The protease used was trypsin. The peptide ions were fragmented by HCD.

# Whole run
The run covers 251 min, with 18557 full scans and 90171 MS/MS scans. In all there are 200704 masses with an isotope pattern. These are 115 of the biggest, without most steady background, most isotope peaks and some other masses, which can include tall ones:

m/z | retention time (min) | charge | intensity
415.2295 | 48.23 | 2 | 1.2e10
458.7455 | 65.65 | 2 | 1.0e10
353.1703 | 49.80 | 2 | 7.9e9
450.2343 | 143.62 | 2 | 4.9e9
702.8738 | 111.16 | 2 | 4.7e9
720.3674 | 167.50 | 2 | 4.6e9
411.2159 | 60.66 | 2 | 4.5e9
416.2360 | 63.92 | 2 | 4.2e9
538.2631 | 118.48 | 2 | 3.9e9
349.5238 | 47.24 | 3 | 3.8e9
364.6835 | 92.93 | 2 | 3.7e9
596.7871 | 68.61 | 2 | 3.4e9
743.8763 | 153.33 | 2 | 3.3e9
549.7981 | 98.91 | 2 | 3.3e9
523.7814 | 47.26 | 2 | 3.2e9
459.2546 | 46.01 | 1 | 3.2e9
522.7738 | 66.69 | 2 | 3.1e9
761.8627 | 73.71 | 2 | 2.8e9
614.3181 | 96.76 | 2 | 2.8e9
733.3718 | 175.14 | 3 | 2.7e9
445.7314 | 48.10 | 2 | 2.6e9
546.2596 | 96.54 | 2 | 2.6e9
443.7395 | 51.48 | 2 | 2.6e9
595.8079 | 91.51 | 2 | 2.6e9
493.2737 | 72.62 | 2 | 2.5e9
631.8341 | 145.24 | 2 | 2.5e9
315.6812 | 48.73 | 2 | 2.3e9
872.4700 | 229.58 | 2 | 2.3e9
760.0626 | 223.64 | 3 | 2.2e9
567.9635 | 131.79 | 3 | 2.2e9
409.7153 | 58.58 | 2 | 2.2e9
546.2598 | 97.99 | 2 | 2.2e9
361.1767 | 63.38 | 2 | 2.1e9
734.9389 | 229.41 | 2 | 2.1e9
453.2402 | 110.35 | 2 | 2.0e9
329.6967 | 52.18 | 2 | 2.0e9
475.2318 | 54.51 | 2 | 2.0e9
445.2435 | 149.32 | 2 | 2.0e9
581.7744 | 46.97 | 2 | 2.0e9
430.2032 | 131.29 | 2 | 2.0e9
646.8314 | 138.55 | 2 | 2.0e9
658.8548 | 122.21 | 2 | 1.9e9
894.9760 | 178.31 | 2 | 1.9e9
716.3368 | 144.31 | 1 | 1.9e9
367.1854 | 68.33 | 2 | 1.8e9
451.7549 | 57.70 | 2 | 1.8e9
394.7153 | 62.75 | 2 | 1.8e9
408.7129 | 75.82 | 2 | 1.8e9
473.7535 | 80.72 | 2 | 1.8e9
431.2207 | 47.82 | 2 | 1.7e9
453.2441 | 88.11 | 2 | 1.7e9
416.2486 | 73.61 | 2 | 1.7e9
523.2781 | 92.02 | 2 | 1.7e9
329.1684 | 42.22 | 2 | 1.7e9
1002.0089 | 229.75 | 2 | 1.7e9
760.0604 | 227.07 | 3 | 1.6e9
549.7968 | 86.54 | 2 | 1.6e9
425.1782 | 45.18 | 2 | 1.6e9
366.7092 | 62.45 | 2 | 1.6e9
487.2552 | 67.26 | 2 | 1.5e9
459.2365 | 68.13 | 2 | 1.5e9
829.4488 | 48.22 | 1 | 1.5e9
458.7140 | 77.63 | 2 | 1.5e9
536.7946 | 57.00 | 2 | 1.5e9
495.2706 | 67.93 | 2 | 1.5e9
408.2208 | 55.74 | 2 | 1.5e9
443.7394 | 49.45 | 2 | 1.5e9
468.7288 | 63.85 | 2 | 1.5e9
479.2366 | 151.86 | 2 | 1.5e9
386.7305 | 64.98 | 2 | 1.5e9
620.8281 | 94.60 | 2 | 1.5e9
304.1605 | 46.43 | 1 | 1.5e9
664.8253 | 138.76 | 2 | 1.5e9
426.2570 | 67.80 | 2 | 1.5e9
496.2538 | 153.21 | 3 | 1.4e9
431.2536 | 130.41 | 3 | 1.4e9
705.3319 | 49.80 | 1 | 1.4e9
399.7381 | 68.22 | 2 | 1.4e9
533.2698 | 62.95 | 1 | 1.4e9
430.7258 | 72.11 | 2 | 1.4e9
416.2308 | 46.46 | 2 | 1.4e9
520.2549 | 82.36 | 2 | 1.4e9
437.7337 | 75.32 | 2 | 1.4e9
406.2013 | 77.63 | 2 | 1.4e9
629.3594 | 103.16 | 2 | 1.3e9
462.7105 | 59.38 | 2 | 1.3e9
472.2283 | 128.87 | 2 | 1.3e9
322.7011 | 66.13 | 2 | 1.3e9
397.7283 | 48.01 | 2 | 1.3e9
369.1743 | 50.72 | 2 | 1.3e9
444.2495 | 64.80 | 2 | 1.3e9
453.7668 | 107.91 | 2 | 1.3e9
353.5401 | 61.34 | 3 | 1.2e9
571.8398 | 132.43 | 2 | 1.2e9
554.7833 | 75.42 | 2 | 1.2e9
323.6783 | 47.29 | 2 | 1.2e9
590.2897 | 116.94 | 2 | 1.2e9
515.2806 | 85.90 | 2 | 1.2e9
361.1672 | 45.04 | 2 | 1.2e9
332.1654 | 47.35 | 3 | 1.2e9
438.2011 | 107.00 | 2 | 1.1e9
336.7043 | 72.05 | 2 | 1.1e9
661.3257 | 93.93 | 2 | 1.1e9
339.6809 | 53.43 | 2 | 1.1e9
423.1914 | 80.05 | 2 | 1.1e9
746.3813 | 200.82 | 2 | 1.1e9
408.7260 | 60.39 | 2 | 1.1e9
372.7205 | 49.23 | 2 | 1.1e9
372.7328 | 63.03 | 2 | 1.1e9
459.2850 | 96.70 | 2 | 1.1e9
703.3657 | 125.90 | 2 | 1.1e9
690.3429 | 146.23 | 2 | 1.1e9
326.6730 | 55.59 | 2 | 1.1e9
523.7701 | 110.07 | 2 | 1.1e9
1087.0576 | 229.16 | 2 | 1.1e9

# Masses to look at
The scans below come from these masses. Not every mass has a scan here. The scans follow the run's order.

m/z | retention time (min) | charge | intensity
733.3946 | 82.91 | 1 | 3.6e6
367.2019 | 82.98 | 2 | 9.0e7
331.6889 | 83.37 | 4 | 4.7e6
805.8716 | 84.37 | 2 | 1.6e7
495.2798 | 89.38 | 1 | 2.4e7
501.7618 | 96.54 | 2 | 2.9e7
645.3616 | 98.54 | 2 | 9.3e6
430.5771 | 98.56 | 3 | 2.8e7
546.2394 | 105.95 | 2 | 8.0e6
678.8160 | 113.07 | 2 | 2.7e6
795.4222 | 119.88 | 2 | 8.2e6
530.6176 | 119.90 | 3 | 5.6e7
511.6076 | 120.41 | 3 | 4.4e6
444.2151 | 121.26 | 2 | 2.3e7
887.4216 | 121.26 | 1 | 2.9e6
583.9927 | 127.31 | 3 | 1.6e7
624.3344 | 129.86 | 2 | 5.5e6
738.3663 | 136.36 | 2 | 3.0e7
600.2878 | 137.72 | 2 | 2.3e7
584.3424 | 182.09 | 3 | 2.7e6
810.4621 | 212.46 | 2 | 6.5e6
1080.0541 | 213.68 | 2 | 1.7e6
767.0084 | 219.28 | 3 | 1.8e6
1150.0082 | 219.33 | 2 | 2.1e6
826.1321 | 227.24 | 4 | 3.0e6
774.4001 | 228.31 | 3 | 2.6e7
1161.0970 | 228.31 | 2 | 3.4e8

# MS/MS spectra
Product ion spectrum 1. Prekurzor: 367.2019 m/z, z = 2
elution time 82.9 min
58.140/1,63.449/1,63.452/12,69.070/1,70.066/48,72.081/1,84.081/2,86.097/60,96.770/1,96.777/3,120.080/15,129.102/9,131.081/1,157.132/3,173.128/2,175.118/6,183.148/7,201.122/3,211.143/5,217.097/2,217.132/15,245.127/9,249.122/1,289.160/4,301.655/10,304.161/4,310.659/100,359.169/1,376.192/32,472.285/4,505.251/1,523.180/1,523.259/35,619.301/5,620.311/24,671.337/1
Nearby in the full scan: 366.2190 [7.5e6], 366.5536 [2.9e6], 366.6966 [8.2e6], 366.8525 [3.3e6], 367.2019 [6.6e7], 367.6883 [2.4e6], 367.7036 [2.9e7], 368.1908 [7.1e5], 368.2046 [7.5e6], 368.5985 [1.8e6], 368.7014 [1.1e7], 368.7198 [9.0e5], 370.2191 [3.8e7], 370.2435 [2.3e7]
Peptide call: IPFSGGR (strong, 95%)
Matched peaks:
175.118 → y1
289.160 → y3
376.192 → y4
523.259 → y5
620.311 → y6
310.659 → y6^2+
211.143 → b2
359.169 → y4-NH3
505.251 → y5-H2O
301.655 → y6-H2O^2+
183.148 → a2
217.132 → int(PF-CO)
245.127 → int(PF)
70.066 → imm(P)
86.097 → imm(L/I)
120.080 → imm(F)

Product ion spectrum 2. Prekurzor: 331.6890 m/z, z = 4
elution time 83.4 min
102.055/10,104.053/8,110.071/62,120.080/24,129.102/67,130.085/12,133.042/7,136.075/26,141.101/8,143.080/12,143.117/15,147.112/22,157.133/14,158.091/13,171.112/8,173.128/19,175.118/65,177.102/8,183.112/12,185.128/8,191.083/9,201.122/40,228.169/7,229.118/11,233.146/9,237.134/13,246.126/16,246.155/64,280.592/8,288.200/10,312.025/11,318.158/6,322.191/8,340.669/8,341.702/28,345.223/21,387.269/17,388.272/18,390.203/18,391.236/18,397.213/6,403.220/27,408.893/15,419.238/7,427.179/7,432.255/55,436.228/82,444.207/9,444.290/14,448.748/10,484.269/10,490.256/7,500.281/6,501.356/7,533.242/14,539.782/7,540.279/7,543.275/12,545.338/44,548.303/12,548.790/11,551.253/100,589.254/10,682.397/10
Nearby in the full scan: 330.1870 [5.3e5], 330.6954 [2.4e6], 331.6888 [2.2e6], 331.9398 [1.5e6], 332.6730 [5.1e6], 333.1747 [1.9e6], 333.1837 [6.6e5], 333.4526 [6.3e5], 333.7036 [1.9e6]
Peptide call: VKEADVHLSVAR (very strong, 99%)
Matched peaks:
175.118 → y1
246.155 → y2
345.223 → y3
432.255 → y4
545.338 → y5
682.397 → y6
341.702 → y6^2+
391.236 → y7^2+
448.748 → y8^2+
484.269 → y9^2+
548.790 → y10^2+
408.893 → y11^3+
228.169 → b2
543.275 → b5
390.203 → b7^2+
490.256 → b9^2+
158.091 → y1-NH3
539.782 → y10-H2O^2+
540.279 → y10-NH3^2+
444.207 → int(KEAD)
102.055 → imm(E)
110.071 → imm(H)

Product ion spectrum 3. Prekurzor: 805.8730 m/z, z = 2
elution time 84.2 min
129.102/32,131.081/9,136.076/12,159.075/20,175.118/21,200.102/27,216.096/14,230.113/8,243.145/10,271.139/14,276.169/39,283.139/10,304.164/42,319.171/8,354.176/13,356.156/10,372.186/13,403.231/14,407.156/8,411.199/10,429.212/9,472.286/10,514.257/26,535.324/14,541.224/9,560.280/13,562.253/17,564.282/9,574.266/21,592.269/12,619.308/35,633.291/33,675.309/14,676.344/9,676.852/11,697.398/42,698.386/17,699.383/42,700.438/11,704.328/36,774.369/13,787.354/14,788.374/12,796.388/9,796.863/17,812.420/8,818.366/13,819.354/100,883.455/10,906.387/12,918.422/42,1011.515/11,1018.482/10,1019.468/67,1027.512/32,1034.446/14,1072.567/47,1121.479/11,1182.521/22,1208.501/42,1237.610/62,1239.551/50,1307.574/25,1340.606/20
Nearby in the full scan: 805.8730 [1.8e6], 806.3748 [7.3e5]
Peptide call: AAGATGYTVN[+0.9840]AAGGEGSR (very strong, 99%)
Matched peaks:
175.118 → y1
319.171 → y3
562.253 → y6
633.291 → y7
704.328 → y8
819.354 → y9
918.422 → y10
1019.468 → y11
1239.551 → y13
1340.606 → y14
200.102 → b3
271.139 → b4
372.186 → b5
592.269 → b7
354.176 → b5-H2O
411.199 → b6-H2O
675.309 → b8-H2O
774.369 → b9-H2O
243.145 → a4
796.863 → p-H2O^2+
131.081 → int(TG-CO)
159.075 → int(TG)
230.113 → int(GAT)
136.076 → imm(Y)

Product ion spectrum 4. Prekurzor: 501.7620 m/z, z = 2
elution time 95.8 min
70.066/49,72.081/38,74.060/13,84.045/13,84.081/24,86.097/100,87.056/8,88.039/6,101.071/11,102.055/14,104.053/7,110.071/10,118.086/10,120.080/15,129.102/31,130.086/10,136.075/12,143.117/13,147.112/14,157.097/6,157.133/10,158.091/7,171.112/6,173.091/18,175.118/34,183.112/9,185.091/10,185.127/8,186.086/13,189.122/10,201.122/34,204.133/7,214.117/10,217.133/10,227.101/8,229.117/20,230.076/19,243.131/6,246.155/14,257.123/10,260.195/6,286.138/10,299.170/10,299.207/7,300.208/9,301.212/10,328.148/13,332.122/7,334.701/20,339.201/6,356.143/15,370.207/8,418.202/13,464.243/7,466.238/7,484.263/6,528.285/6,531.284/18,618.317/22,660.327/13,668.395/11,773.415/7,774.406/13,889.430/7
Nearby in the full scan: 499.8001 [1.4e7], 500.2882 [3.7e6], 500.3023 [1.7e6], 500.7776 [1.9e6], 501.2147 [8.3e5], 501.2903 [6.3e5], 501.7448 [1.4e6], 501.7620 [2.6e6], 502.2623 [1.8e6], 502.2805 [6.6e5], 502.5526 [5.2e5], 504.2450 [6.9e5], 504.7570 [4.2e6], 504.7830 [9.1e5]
Peptide call: IDGVSVADAR (strong, 90%)
Matched peaks:
175.118 → y1
246.155 → y2
531.284 → y5
618.317 → y6
774.406 → y8
889.430 → y9
229.117 → b2
286.138 → b3
158.091 → y1-NH3
201.122 → a2
72.081 → imm(V)
86.097 → imm(L/I)
88.039 → imm(D)

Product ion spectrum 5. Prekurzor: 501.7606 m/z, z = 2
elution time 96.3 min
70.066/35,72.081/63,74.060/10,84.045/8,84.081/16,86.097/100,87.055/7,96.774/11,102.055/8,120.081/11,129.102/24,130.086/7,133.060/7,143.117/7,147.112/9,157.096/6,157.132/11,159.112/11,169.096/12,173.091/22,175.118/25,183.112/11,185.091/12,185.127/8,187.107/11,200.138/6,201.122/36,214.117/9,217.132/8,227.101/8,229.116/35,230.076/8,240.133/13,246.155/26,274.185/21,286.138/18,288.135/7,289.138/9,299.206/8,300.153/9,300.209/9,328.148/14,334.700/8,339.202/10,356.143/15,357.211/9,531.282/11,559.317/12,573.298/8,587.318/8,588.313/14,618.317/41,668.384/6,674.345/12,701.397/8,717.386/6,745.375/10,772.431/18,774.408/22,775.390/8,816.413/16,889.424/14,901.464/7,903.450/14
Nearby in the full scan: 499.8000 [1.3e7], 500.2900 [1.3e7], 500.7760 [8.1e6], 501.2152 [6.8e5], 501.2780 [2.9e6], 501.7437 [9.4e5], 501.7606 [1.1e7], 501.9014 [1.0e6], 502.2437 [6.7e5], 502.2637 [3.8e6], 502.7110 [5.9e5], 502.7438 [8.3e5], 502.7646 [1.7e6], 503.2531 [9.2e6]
Same precursor as scan 4. Shared peaks include scan 4's b2, b3, y1, y2, y5, y6, y8 and y9.
Peptide call: IDGVSVADAR (strong, 90%)
Matched peaks:
175.118 → y1
246.155 → y2
531.282 → y5
618.317 → y6
717.386 → y7
774.408 → y8
889.424 → y9
229.116 → b2
286.138 → b3
201.122 → a2
129.102 → int(GV-CO)
157.096 → int(GV)
159.112 → int(VS-CO)
169.096 → int(VS-H2O)
187.107 → int(VS)
357.211 → int(VSVA)
72.081 → imm(V)
86.097 → imm(L/I)

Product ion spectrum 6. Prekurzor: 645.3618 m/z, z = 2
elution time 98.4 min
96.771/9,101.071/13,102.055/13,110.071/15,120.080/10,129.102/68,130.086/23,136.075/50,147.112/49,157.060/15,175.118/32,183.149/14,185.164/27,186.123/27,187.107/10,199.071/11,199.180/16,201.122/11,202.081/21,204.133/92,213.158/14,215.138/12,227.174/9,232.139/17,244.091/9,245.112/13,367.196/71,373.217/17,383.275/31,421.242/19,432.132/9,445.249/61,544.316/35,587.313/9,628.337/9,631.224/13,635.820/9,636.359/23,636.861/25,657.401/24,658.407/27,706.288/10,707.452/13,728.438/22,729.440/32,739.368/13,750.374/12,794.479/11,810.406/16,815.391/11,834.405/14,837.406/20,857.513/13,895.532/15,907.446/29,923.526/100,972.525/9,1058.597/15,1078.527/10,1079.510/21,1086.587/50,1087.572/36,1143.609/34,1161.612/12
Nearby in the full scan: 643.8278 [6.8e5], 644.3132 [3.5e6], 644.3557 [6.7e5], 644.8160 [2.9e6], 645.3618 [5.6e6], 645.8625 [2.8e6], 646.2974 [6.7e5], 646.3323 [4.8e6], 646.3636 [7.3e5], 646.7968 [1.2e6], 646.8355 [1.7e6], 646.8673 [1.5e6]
Peptide call: LLRPLNSEYGK (moderate, 70%); or ILRPLNSEYGK (very weak, 25%)
The I/L forms fit the peaks equally well.
Matched peaks (first sequence):
147.112 → y1
204.133 → y2
367.196 → y3
907.446 → y8
227.174 → b2
383.275 → b3
707.452 → b6
794.479 → b7
923.526 → b8
1086.587 → b9
1143.609 → b10
129.102 → y1-H2O
130.086 → y1-NH3
186.123 → y2-H2O
187.107 → y2-NH3
199.180 → a2
895.532 → a8
1058.597 → a9
636.359 → p-H2O^2+
202.081 → int(NS)
102.055 → imm(E)
136.075 → imm(Y)
636.861 → p-H2O^2+ isotope

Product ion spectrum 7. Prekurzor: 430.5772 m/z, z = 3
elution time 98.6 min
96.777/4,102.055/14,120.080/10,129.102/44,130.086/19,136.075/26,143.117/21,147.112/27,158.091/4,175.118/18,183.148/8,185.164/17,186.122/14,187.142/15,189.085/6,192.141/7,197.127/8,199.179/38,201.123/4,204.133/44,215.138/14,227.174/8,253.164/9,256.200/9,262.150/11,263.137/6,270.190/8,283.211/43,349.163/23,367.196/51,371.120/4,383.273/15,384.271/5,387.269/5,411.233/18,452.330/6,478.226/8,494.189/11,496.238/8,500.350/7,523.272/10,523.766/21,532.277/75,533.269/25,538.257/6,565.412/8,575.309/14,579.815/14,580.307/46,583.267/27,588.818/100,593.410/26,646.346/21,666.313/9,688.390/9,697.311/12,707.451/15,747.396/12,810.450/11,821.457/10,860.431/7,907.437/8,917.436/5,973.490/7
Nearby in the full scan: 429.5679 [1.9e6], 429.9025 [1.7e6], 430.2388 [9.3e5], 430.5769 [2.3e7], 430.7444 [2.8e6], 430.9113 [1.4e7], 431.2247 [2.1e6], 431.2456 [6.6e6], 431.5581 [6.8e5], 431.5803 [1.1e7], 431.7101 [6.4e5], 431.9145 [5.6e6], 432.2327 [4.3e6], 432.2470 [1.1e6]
Peptide call: LLRPLNSEYGK (moderate, 70%); or ILRPLNSEYGK (very weak, 25%)
The I/L forms fit the peaks equally well.
Matched peaks (first sequence):
147.112 → y1
204.133 → y2
367.196 → y3
496.238 → y4
583.267 → y5
697.311 → y6
349.163 → y6^2+
532.277 → y9^2+
588.818 → y10^2+
227.174 → b2
383.273 → b3
192.141 → b3^2+
593.410 → b5
707.451 → b6
129.102 → y1-H2O
130.086 → y1-NH3
186.122 → y2-H2O
478.226 → y4-H2O
523.272 → y9-H2O^2+
523.766 → y9-NH3^2+
579.815 → y10-H2O^2+
580.307 → y10-NH3^2+
199.179 → a2
565.412 → a5
270.190 → int(LR)
494.189 → int(NSEY)
102.055 → imm(E)
136.075 → imm(Y)

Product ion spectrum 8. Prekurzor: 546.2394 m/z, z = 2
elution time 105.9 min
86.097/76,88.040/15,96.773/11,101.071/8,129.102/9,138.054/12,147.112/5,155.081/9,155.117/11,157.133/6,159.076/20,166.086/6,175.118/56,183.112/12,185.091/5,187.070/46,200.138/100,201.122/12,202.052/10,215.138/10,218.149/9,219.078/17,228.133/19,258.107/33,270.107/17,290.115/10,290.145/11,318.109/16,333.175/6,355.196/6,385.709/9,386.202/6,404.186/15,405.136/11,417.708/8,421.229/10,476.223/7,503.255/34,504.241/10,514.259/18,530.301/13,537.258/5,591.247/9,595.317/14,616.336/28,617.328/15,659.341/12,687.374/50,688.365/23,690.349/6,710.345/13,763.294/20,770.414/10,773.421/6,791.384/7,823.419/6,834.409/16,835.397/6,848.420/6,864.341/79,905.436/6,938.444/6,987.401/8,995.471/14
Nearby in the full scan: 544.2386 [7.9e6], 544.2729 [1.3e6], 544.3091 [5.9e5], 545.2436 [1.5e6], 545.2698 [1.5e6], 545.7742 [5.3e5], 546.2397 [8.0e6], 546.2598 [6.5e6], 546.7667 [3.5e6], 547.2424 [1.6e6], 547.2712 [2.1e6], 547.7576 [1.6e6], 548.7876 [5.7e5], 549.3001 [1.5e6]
Peptide call: NITGDDWDR (very strong, 99%)
Matched peaks:
175.118 → y1
290.145 → y2
476.223 → y3
591.247 → y4
763.294 → y6
864.341 → y7
228.133 → b2
386.202 → b4
200.138 → a2
86.097 → imm(L/I)
88.040 → imm(D)

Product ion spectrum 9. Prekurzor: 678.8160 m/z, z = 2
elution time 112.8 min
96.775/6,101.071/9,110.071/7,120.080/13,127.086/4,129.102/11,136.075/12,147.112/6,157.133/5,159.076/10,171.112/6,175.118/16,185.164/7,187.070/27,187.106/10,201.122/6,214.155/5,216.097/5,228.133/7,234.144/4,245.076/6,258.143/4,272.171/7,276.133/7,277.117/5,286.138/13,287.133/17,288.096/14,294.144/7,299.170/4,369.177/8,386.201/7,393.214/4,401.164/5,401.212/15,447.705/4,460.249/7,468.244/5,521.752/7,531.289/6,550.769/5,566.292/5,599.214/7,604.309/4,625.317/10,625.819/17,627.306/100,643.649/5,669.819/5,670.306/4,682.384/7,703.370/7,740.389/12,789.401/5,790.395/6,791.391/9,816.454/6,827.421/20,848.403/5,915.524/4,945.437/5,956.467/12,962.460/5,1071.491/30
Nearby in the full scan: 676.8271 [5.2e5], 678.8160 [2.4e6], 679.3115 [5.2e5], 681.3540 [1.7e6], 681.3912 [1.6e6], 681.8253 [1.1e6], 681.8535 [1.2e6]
Peptide call: DAVDESIPEPER (very strong, 99%)
Matched peaks:
175.118 → y1
401.212 → y3
627.306 → y5
740.389 → y6
827.421 → y7
956.467 → y8
1071.491 → y9
187.070 → b2
286.138 → b3
401.164 → b4
287.133 → y2-NH3
159.076 → a2
258.143 → a3
670.306 → p-NH3^2+
171.112 → int(AV)
201.122 → int(SI)
245.076 → int(DE)

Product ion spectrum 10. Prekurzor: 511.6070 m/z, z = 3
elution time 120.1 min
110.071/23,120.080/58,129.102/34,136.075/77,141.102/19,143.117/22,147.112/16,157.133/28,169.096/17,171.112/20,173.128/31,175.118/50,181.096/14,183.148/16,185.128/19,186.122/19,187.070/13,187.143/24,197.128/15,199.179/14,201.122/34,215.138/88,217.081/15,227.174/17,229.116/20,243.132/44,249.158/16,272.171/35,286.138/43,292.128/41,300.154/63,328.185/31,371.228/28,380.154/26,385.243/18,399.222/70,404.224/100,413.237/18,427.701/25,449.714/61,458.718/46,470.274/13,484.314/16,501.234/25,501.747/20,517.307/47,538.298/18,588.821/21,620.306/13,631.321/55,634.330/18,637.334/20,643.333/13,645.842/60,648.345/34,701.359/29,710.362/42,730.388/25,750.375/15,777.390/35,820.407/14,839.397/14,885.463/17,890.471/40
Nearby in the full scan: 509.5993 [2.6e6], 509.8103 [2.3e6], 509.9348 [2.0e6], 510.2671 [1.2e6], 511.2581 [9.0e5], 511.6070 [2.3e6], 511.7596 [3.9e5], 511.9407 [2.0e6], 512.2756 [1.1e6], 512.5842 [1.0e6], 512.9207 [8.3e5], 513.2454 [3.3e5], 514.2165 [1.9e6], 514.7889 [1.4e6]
Peptide call: LENTK[+57.0215]LEMLGTAR (strong, 90%)
Matched peaks:
175.118 → y1
404.224 → y4
517.307 → y5
648.345 → y6
777.390 → y7
890.471 → y8
538.298 → y9^2+
588.821 → y10^2+
645.842 → y11^2+
710.362 → y12^2+
243.132 → b2
643.333 → b5
885.463 → b7
631.321 → y6-NH3
637.334 → y11-NH3^2+
701.359 → y12-H2O^2+
215.138 → a2

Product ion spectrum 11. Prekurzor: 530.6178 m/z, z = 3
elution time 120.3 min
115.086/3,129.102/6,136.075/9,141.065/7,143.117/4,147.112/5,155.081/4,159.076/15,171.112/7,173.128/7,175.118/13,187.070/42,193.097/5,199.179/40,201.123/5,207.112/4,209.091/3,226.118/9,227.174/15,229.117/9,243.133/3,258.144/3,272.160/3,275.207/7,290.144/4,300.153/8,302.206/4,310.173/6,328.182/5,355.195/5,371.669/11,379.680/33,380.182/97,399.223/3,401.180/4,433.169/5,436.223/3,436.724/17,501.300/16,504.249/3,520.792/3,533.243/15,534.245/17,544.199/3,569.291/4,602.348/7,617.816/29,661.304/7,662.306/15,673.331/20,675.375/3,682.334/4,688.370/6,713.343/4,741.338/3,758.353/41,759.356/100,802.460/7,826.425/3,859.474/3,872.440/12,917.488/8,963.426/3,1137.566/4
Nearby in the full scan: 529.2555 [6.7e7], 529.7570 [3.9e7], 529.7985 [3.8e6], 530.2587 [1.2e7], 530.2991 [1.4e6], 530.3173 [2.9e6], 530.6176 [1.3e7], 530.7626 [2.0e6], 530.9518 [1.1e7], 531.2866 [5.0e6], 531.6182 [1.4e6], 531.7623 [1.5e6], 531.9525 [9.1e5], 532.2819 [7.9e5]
Peptide call: LIEPGYDSLTPEKK (very strong, 99%)
Matched peaks:
147.112 → y1
275.207 → y2
501.300 → y4
602.348 → y5
802.460 → y7
917.488 → y8
1137.566 → y10
569.291 → y10^2+
617.816 → y11^2+
682.334 → y12^2+
227.174 → b2
129.102 → y1-H2O
673.331 → y12-H2O^2+
199.179 → a2
355.195 → int(PEK)
399.223 → int(SLTP)
433.169 → int(PGYD)
136.075 → imm(Y)

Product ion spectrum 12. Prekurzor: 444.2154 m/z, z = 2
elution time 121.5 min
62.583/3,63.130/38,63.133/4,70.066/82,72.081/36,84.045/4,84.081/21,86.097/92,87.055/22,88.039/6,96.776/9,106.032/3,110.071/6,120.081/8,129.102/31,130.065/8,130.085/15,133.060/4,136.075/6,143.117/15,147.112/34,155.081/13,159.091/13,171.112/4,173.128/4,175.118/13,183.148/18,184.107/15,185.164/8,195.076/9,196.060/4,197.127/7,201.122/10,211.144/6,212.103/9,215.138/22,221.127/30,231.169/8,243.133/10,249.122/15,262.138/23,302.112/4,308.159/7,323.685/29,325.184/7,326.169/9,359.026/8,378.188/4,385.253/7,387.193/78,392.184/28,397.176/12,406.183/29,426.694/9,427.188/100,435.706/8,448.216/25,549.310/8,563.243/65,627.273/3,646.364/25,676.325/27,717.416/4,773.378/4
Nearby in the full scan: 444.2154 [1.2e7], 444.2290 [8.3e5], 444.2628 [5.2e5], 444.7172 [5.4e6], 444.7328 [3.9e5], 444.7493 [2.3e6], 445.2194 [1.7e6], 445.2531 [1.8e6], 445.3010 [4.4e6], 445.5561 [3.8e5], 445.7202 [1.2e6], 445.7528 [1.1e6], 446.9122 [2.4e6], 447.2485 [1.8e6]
Peptide call: NPLDWDK (very strong, 99%)
Matched peaks:
147.112 → y1
262.138 → y2
448.216 → y3
563.243 → y4
676.325 → y5
773.378 → y6
387.193 → y6^2+
212.103 → b2
325.184 → b3
129.102 → y1-H2O
130.085 → y1-NH3
378.188 → y6-H2O^2+
195.076 → b2-NH3
308.159 → b3-NH3
87.055 → a1
184.107 → a2
183.148 → int(PL-CO)
211.144 → int(PL)
302.112 → int(DW)
326.169 → int(PLD)
627.273 → int(PLDWD)
70.066 → imm(P)
84.081 → imm(K-NH3)
86.097 → imm(L/I)
88.039 → imm(D)
159.091 → imm(W)

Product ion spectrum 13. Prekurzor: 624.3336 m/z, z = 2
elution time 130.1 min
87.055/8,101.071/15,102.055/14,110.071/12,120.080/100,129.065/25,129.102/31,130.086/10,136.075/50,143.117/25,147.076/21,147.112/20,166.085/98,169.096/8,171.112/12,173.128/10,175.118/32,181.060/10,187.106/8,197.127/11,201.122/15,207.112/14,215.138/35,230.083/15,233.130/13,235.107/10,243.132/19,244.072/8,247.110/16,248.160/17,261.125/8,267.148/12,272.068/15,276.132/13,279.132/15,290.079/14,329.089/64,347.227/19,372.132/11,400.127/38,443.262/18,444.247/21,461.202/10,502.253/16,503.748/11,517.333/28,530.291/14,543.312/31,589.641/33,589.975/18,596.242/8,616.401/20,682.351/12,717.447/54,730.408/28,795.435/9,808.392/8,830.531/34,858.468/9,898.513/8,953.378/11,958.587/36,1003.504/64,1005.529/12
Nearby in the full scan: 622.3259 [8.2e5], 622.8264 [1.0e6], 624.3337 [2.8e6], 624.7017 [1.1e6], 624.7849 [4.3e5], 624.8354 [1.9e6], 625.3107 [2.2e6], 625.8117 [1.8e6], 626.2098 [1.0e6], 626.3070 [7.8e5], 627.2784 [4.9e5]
Peptide call: EC[+57.0215]GALTVGIVTK (very strong, 99%)
Matched peaks:
147.112 → y1
248.160 → y2
347.227 → y3
517.333 → y5
616.401 → y6
717.447 → y7
830.531 → y8
958.587 → y10
290.079 → b2
129.102 → y1-H2O
130.086 → y1-NH3
272.068 → b2-H2O
329.089 → b3-H2O
400.127 → b4-H2O
102.055 → a1

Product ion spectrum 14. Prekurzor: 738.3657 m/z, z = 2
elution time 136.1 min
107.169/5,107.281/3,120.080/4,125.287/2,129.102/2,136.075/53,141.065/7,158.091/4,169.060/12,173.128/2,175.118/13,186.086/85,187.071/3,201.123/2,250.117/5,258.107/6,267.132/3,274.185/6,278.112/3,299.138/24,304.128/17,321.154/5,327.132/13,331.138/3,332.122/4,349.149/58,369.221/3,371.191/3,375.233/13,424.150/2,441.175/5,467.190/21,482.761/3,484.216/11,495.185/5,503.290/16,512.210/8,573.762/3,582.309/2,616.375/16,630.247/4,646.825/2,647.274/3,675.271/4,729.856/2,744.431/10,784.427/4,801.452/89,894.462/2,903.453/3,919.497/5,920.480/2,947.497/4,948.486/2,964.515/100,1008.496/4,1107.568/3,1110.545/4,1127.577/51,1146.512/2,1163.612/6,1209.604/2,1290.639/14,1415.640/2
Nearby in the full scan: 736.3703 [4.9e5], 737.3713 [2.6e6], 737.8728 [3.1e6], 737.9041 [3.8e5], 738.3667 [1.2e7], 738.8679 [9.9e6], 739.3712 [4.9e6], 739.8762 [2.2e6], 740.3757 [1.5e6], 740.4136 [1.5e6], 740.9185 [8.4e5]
Peptide call: ANYYYGQLQTVR (very strong, 99%)
Matched peaks:
175.118 → y1
274.185 → y2
375.233 → y3
503.290 → y4
616.375 → y5
744.431 → y6
801.452 → y7
964.515 → y8
482.761 → y8^2+
1127.577 → y9
1290.639 → y10
186.086 → b2
349.149 → b3
512.210 → b4
675.271 → b5
784.427 → y7-NH3
1110.545 → y9-NH3
169.060 → b2-NH3
331.138 → b3-H2O
332.122 → b3-NH3
495.185 → b4-NH3
158.091 → a2
321.154 → a3
484.216 → a4
647.274 → a5
729.856 → p-NH3^2+
173.128 → int(TV-CO)
201.123 → int(TV)
250.117 → int(NY-CO)
278.112 → int(NY)
299.138 → int(YY-CO)
327.132 → int(YY)
441.175 → int(NYY)
136.075 → imm(Y)

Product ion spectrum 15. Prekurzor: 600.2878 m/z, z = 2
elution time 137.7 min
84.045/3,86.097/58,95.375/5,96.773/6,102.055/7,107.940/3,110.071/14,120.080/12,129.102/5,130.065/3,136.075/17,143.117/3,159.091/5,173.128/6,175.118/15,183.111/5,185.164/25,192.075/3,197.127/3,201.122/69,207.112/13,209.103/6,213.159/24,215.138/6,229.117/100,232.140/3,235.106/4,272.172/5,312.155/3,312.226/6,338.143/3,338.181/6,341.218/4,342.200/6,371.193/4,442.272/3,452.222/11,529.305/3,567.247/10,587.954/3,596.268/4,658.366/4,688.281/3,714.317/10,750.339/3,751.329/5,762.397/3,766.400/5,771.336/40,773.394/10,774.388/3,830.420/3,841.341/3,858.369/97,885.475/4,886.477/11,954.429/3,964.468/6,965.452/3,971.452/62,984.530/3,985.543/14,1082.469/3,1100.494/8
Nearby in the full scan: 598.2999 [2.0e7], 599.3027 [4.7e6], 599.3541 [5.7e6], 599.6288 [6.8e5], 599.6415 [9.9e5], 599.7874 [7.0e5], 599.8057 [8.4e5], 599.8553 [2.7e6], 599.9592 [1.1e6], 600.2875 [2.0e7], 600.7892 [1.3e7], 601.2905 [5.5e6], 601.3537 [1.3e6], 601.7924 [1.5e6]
Peptide call: VEISGFN[+0.9840]NYR (very strong, 98%)
Matched peaks:
175.118 → y1
338.181 → y2
452.222 → y3
567.247 → y4
714.317 → y5
771.336 → y6
858.369 → y7
971.452 → y8
1100.494 → y9
229.117 → b2
342.200 → b3
841.341 → y7-NH3
954.429 → y8-NH3
201.122 → a2
84.045 → imm(E-H2O)
86.097 → imm(L/I)
102.055 → imm(E)
120.080 → imm(F)
136.075 → imm(Y)

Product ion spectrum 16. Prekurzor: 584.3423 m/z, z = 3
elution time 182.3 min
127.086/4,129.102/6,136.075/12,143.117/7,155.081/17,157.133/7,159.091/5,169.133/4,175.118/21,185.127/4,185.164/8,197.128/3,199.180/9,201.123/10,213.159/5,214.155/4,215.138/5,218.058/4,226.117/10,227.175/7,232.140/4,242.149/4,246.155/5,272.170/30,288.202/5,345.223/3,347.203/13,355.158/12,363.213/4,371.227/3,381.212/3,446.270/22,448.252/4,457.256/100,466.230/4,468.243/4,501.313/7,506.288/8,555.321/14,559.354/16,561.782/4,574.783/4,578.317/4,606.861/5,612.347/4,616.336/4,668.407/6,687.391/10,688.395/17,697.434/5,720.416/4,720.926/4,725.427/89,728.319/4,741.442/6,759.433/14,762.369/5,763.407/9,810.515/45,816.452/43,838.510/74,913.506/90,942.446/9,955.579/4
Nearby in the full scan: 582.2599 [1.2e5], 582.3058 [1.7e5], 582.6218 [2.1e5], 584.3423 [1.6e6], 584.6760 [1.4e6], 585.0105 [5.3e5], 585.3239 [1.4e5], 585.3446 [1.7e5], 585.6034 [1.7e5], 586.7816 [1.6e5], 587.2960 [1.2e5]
Peptide call: RVGELLGLPGAELISAR (very strong, 99%)
Matched peaks:
175.118 → y1
246.155 → y2
446.270 → y4
559.354 → y5
688.395 → y6
759.433 → y7
816.452 → y8
913.506 → y9
457.256 → y9^2+
555.321 → b5
668.407 → b6
725.427 → b7
363.213 → b7^2+
838.510 → b8
448.252 → y9-H2O^2+
697.434 → a7
810.515 → a8
127.086 → int(PG-CO)
155.081 → int(PG)
199.180 → int(LL-CO)
201.123 → int(IS)
226.117 → int(PGA)
227.175 → int(LL)
355.158 → int(PGAE)
468.243 → int(PGAEL)
Probable co-eluting peptide: C[+57.0215]GWFDGVIGR (2+, m/z 583.77): b2 218.058, y2 232.140, y3 345.223, y5 501.313, y6 616.336, y7 763.407

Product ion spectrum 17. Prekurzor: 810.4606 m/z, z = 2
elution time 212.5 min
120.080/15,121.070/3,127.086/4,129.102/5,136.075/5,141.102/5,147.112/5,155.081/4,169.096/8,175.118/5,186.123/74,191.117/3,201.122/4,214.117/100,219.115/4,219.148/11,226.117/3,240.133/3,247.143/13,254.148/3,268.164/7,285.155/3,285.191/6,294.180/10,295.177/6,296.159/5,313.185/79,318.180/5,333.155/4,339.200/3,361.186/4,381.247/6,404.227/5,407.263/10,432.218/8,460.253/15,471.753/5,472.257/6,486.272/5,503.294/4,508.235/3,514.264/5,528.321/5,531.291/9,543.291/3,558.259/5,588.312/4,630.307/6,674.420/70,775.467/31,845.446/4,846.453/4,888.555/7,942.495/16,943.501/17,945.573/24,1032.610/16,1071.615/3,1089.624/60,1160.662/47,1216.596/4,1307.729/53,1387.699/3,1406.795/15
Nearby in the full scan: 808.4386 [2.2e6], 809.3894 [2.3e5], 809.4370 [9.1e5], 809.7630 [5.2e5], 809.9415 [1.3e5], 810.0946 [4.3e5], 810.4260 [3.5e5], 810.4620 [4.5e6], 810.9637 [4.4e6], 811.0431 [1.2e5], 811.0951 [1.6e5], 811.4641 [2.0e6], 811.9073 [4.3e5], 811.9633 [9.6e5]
Peptide call: NVVFAGSGITPGLLFK (very strong, 99%)
Matched peaks:
147.112 → y1
294.180 → y2
407.263 → y3
674.420 → y6
775.467 → y7
888.555 → y8
945.573 → y9
1032.610 → y10
1089.624 → y11
1160.662 → y12
1307.729 → y13
1406.795 → y14
214.117 → b2
313.185 → b3
460.253 → b4
531.291 → b5
588.312 → b6
845.446 → b9
129.102 → y1-H2O
1071.615 → y11-H2O
295.177 → b3-H2O
296.159 → b3-NH3
514.264 → b5-NH3
186.123 → a2
285.191 → a3
503.294 → a5
127.086 → int(PG-CO)
155.081 → int(PG)
219.148 → int(VF-CO)
247.143 → int(VF)
268.164 → int(PGL)
318.180 → int(VFA)
381.247 → int(PGLL)
120.080 → imm(F)
846.453 → b9 isotope

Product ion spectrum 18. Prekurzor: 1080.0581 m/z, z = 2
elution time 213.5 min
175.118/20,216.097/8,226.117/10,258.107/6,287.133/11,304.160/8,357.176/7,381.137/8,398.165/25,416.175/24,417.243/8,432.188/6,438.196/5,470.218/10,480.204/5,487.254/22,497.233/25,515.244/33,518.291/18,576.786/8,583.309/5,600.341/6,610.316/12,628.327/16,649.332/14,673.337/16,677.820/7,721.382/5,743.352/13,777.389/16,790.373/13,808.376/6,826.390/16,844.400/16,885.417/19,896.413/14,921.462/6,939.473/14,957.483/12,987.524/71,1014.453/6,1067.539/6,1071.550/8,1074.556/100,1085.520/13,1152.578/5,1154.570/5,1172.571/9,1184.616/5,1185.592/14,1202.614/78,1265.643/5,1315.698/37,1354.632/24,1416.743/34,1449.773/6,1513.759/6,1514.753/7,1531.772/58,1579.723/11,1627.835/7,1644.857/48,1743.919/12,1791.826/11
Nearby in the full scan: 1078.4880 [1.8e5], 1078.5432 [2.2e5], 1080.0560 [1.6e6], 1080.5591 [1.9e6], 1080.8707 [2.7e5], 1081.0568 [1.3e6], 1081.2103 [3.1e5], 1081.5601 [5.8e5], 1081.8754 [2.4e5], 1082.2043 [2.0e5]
Peptide call: SAGAEVLDTLQSPIQMTLER (strong, 90%)
Matched peaks:
175.118 → y1
304.160 → y2
417.243 → y3
518.291 → y4
649.332 → y5
777.389 → y6
987.524 → y8
1074.556 → y9
1202.614 → y10
1315.698 → y11
1416.743 → y12
1531.772 → y13
1644.857 → y14
1743.919 → y15
216.097 → b3
287.133 → b4
416.175 → b5
515.244 → b6
628.327 → b7
743.352 → b8
844.400 → b9
957.483 → b10
1172.571 → b12
1185.592 → y10-NH3
1513.759 → y13-H2O
1514.753 → y13-NH3
1627.835 → y14-NH3
398.165 → b5-H2O
497.233 → b6-H2O
610.316 → b7-H2O
826.390 → b9-H2O
939.473 → b10-H2O
1067.539 → b11-H2O
1154.570 → b12-H2O
258.107 → int(GAE)
357.176 → int(GAEV)

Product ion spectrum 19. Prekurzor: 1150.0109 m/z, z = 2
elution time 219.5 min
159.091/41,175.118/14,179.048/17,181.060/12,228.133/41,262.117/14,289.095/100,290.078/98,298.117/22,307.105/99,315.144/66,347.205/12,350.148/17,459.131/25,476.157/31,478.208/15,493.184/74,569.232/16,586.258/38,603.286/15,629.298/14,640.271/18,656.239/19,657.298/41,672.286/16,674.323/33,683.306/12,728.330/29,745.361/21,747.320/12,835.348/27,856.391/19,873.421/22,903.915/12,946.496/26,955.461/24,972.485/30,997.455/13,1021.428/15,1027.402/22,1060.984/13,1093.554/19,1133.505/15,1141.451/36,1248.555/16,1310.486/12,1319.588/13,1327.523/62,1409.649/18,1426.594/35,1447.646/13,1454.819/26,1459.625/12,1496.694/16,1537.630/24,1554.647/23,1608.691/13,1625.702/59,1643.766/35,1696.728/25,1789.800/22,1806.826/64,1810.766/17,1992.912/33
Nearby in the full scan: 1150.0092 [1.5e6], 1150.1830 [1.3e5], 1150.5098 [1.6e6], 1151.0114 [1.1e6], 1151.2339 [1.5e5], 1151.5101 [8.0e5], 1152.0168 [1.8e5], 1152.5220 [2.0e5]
Peptide call: AGVFNNAAQVWNHSFYWQC[+57.0215] (very strong, 99%)
Matched peaks:
179.048 → y1
307.105 → y2
493.184 → y3
1027.402 → y7
1141.451 → y8
1327.523 → y9
1426.594 → y10
1554.647 → y11
1625.702 → y12
1696.728 → y13
1810.766 → y14
228.133 → b3
603.286 → b6
674.323 → b7
745.361 → b8
873.421 → b9
972.485 → b10
1496.694 → b14
1643.766 → b15
1806.826 → b16
903.915 → b16^2+
1992.912 → b17
1060.984 → b18^2+
289.095 → y2-H2O
290.078 → y2-NH3
476.157 → y3-NH3
1537.630 → y11-NH3
586.258 → b6-NH3
657.298 → b7-NH3
728.330 → b8-NH3
856.391 → b9-NH3
955.461 → b10-NH3
1789.800 → b16-NH3
262.117 → int(FN)
315.144 → int(WQ)
350.148 → int(YW)
478.208 → int(YWQ)
159.091 → imm(W)

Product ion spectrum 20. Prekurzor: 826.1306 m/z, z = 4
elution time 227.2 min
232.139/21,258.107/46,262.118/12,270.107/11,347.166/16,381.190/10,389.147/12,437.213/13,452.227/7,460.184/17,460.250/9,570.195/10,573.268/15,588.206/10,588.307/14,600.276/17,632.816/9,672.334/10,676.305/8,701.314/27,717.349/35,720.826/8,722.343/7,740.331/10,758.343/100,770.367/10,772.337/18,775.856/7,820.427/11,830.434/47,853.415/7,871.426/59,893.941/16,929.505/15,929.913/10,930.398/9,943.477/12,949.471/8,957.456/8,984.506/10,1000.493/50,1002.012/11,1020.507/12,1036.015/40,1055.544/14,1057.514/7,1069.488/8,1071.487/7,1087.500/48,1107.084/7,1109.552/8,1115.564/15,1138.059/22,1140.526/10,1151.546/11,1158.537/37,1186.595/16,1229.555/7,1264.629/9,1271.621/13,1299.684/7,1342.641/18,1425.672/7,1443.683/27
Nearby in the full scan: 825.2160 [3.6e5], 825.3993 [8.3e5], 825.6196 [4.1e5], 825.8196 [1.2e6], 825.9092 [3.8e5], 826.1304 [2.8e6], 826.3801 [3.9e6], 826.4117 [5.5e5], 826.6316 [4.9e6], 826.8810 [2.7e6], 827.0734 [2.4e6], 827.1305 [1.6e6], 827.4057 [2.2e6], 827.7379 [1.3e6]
Peptide call: DAAIAIANDRN[+0.9840]GITPGDC[+57.0215]SALMSEVGTYFDR (weak, 45%); or DAAIAIAN[+0.9840]DRNGITPGDC[+57.0215]SALMSEVGTYFDR (very weak, 10%)
The peaks do not settle the modification site.
Matched peaks (first sequence):
437.213 → y3
600.276 → y4
758.343 → y6
258.107 → b3
1158.537 → b23^2+
740.331 → y6-H2O
270.107 → int(PGD)
588.206 → int(PGDC[+57.0215]SA)

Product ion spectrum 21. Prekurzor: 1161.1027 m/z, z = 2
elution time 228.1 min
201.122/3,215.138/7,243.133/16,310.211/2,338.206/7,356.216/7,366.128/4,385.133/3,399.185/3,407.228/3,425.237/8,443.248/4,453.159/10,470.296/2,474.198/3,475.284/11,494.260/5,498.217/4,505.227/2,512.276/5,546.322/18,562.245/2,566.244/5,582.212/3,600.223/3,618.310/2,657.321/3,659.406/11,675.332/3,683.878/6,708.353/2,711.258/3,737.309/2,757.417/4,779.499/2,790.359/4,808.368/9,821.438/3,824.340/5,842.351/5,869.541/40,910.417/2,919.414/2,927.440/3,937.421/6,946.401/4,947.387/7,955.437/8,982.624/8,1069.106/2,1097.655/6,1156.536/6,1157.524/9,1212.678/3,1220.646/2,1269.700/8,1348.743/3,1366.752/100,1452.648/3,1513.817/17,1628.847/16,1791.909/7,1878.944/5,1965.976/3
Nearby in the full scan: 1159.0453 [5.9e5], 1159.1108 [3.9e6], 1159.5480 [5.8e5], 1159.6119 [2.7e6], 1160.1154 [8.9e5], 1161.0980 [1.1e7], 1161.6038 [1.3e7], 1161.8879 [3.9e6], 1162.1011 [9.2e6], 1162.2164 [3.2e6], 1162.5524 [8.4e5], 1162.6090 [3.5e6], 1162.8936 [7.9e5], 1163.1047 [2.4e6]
Peptide call: unidentified

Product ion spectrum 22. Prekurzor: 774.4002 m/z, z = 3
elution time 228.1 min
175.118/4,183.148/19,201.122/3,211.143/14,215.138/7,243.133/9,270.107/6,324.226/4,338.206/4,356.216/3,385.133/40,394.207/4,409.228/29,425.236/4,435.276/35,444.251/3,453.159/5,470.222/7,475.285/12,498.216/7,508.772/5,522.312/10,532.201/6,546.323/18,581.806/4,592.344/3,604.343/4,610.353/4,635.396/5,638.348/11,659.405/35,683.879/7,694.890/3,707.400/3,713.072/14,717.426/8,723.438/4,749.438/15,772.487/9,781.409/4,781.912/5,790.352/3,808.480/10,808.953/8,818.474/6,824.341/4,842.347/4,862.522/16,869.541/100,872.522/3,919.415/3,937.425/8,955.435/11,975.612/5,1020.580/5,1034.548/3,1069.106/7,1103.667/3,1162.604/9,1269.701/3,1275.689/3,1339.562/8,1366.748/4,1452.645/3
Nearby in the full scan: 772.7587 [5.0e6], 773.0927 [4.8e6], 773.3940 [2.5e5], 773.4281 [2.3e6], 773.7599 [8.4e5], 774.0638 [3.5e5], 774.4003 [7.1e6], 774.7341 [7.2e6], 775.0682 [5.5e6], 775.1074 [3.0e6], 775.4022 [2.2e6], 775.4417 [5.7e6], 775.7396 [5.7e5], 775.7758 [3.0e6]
Peptide call: none found

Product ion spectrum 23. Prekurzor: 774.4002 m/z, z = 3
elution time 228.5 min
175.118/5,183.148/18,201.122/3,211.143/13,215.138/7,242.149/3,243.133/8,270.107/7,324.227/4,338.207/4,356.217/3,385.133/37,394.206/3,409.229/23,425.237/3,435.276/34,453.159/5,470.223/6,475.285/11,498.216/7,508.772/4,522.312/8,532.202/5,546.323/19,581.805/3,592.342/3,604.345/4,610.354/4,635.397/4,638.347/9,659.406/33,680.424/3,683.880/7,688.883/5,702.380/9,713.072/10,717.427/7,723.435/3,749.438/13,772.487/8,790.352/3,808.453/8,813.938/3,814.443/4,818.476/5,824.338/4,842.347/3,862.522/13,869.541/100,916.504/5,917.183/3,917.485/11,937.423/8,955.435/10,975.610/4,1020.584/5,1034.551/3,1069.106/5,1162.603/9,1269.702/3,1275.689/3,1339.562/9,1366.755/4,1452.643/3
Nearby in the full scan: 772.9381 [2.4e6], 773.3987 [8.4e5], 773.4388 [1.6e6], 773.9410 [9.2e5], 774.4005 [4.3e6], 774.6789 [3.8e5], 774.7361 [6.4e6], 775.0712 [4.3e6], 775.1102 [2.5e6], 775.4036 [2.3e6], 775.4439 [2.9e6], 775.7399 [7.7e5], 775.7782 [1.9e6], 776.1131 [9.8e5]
Peptide call: no reliable match

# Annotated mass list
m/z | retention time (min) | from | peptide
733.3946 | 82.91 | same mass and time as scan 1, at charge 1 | IPFSGGR
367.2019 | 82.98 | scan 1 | IPFSGGR
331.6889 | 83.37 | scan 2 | VKEADVHLSVAR
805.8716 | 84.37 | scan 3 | AAGATGYTVN[+0.9840]AAGGEGSR
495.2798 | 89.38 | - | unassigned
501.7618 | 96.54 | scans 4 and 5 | IDGVSVADAR
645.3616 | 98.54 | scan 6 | LLRPLNSEYGK (I or L uncertain)
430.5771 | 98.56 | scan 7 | LLRPLNSEYGK (I or L uncertain)
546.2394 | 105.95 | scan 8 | NITGDDWDR
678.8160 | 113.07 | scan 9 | DAVDESIPEPER
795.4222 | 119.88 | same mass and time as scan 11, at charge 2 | LIEPGYDSLTPEKK
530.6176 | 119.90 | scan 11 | LIEPGYDSLTPEKK
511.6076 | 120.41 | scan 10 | LENTK[+57.0215]LEMLGTAR
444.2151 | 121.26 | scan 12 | NPLDWDK
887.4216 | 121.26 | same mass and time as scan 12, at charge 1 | NPLDWDK
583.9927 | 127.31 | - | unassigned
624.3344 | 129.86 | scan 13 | EC[+57.0215]GALTVGIVTK
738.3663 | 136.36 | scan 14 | ANYYYGQLQTVR
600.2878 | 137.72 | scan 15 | VEISGFN[+0.9840]NYR
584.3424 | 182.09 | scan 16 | RVGELLGLPGAELISAR
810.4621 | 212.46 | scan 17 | NVVFAGSGITPGLLFK
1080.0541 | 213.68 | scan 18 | SAGAEVLDTLQSPIQMTLER
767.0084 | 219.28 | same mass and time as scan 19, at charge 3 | AGVFNNAAQVWNHSFYWQC[+57.0215]
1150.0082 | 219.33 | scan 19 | AGVFNNAAQVWNHSFYWQC[+57.0215]
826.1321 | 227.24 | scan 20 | DAAIAIANDRN[+0.9840]GITPGDC[+57.0215]SALMSEVGTYFDR (only a guess)
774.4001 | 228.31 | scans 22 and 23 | unassigned
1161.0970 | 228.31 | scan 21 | unassigned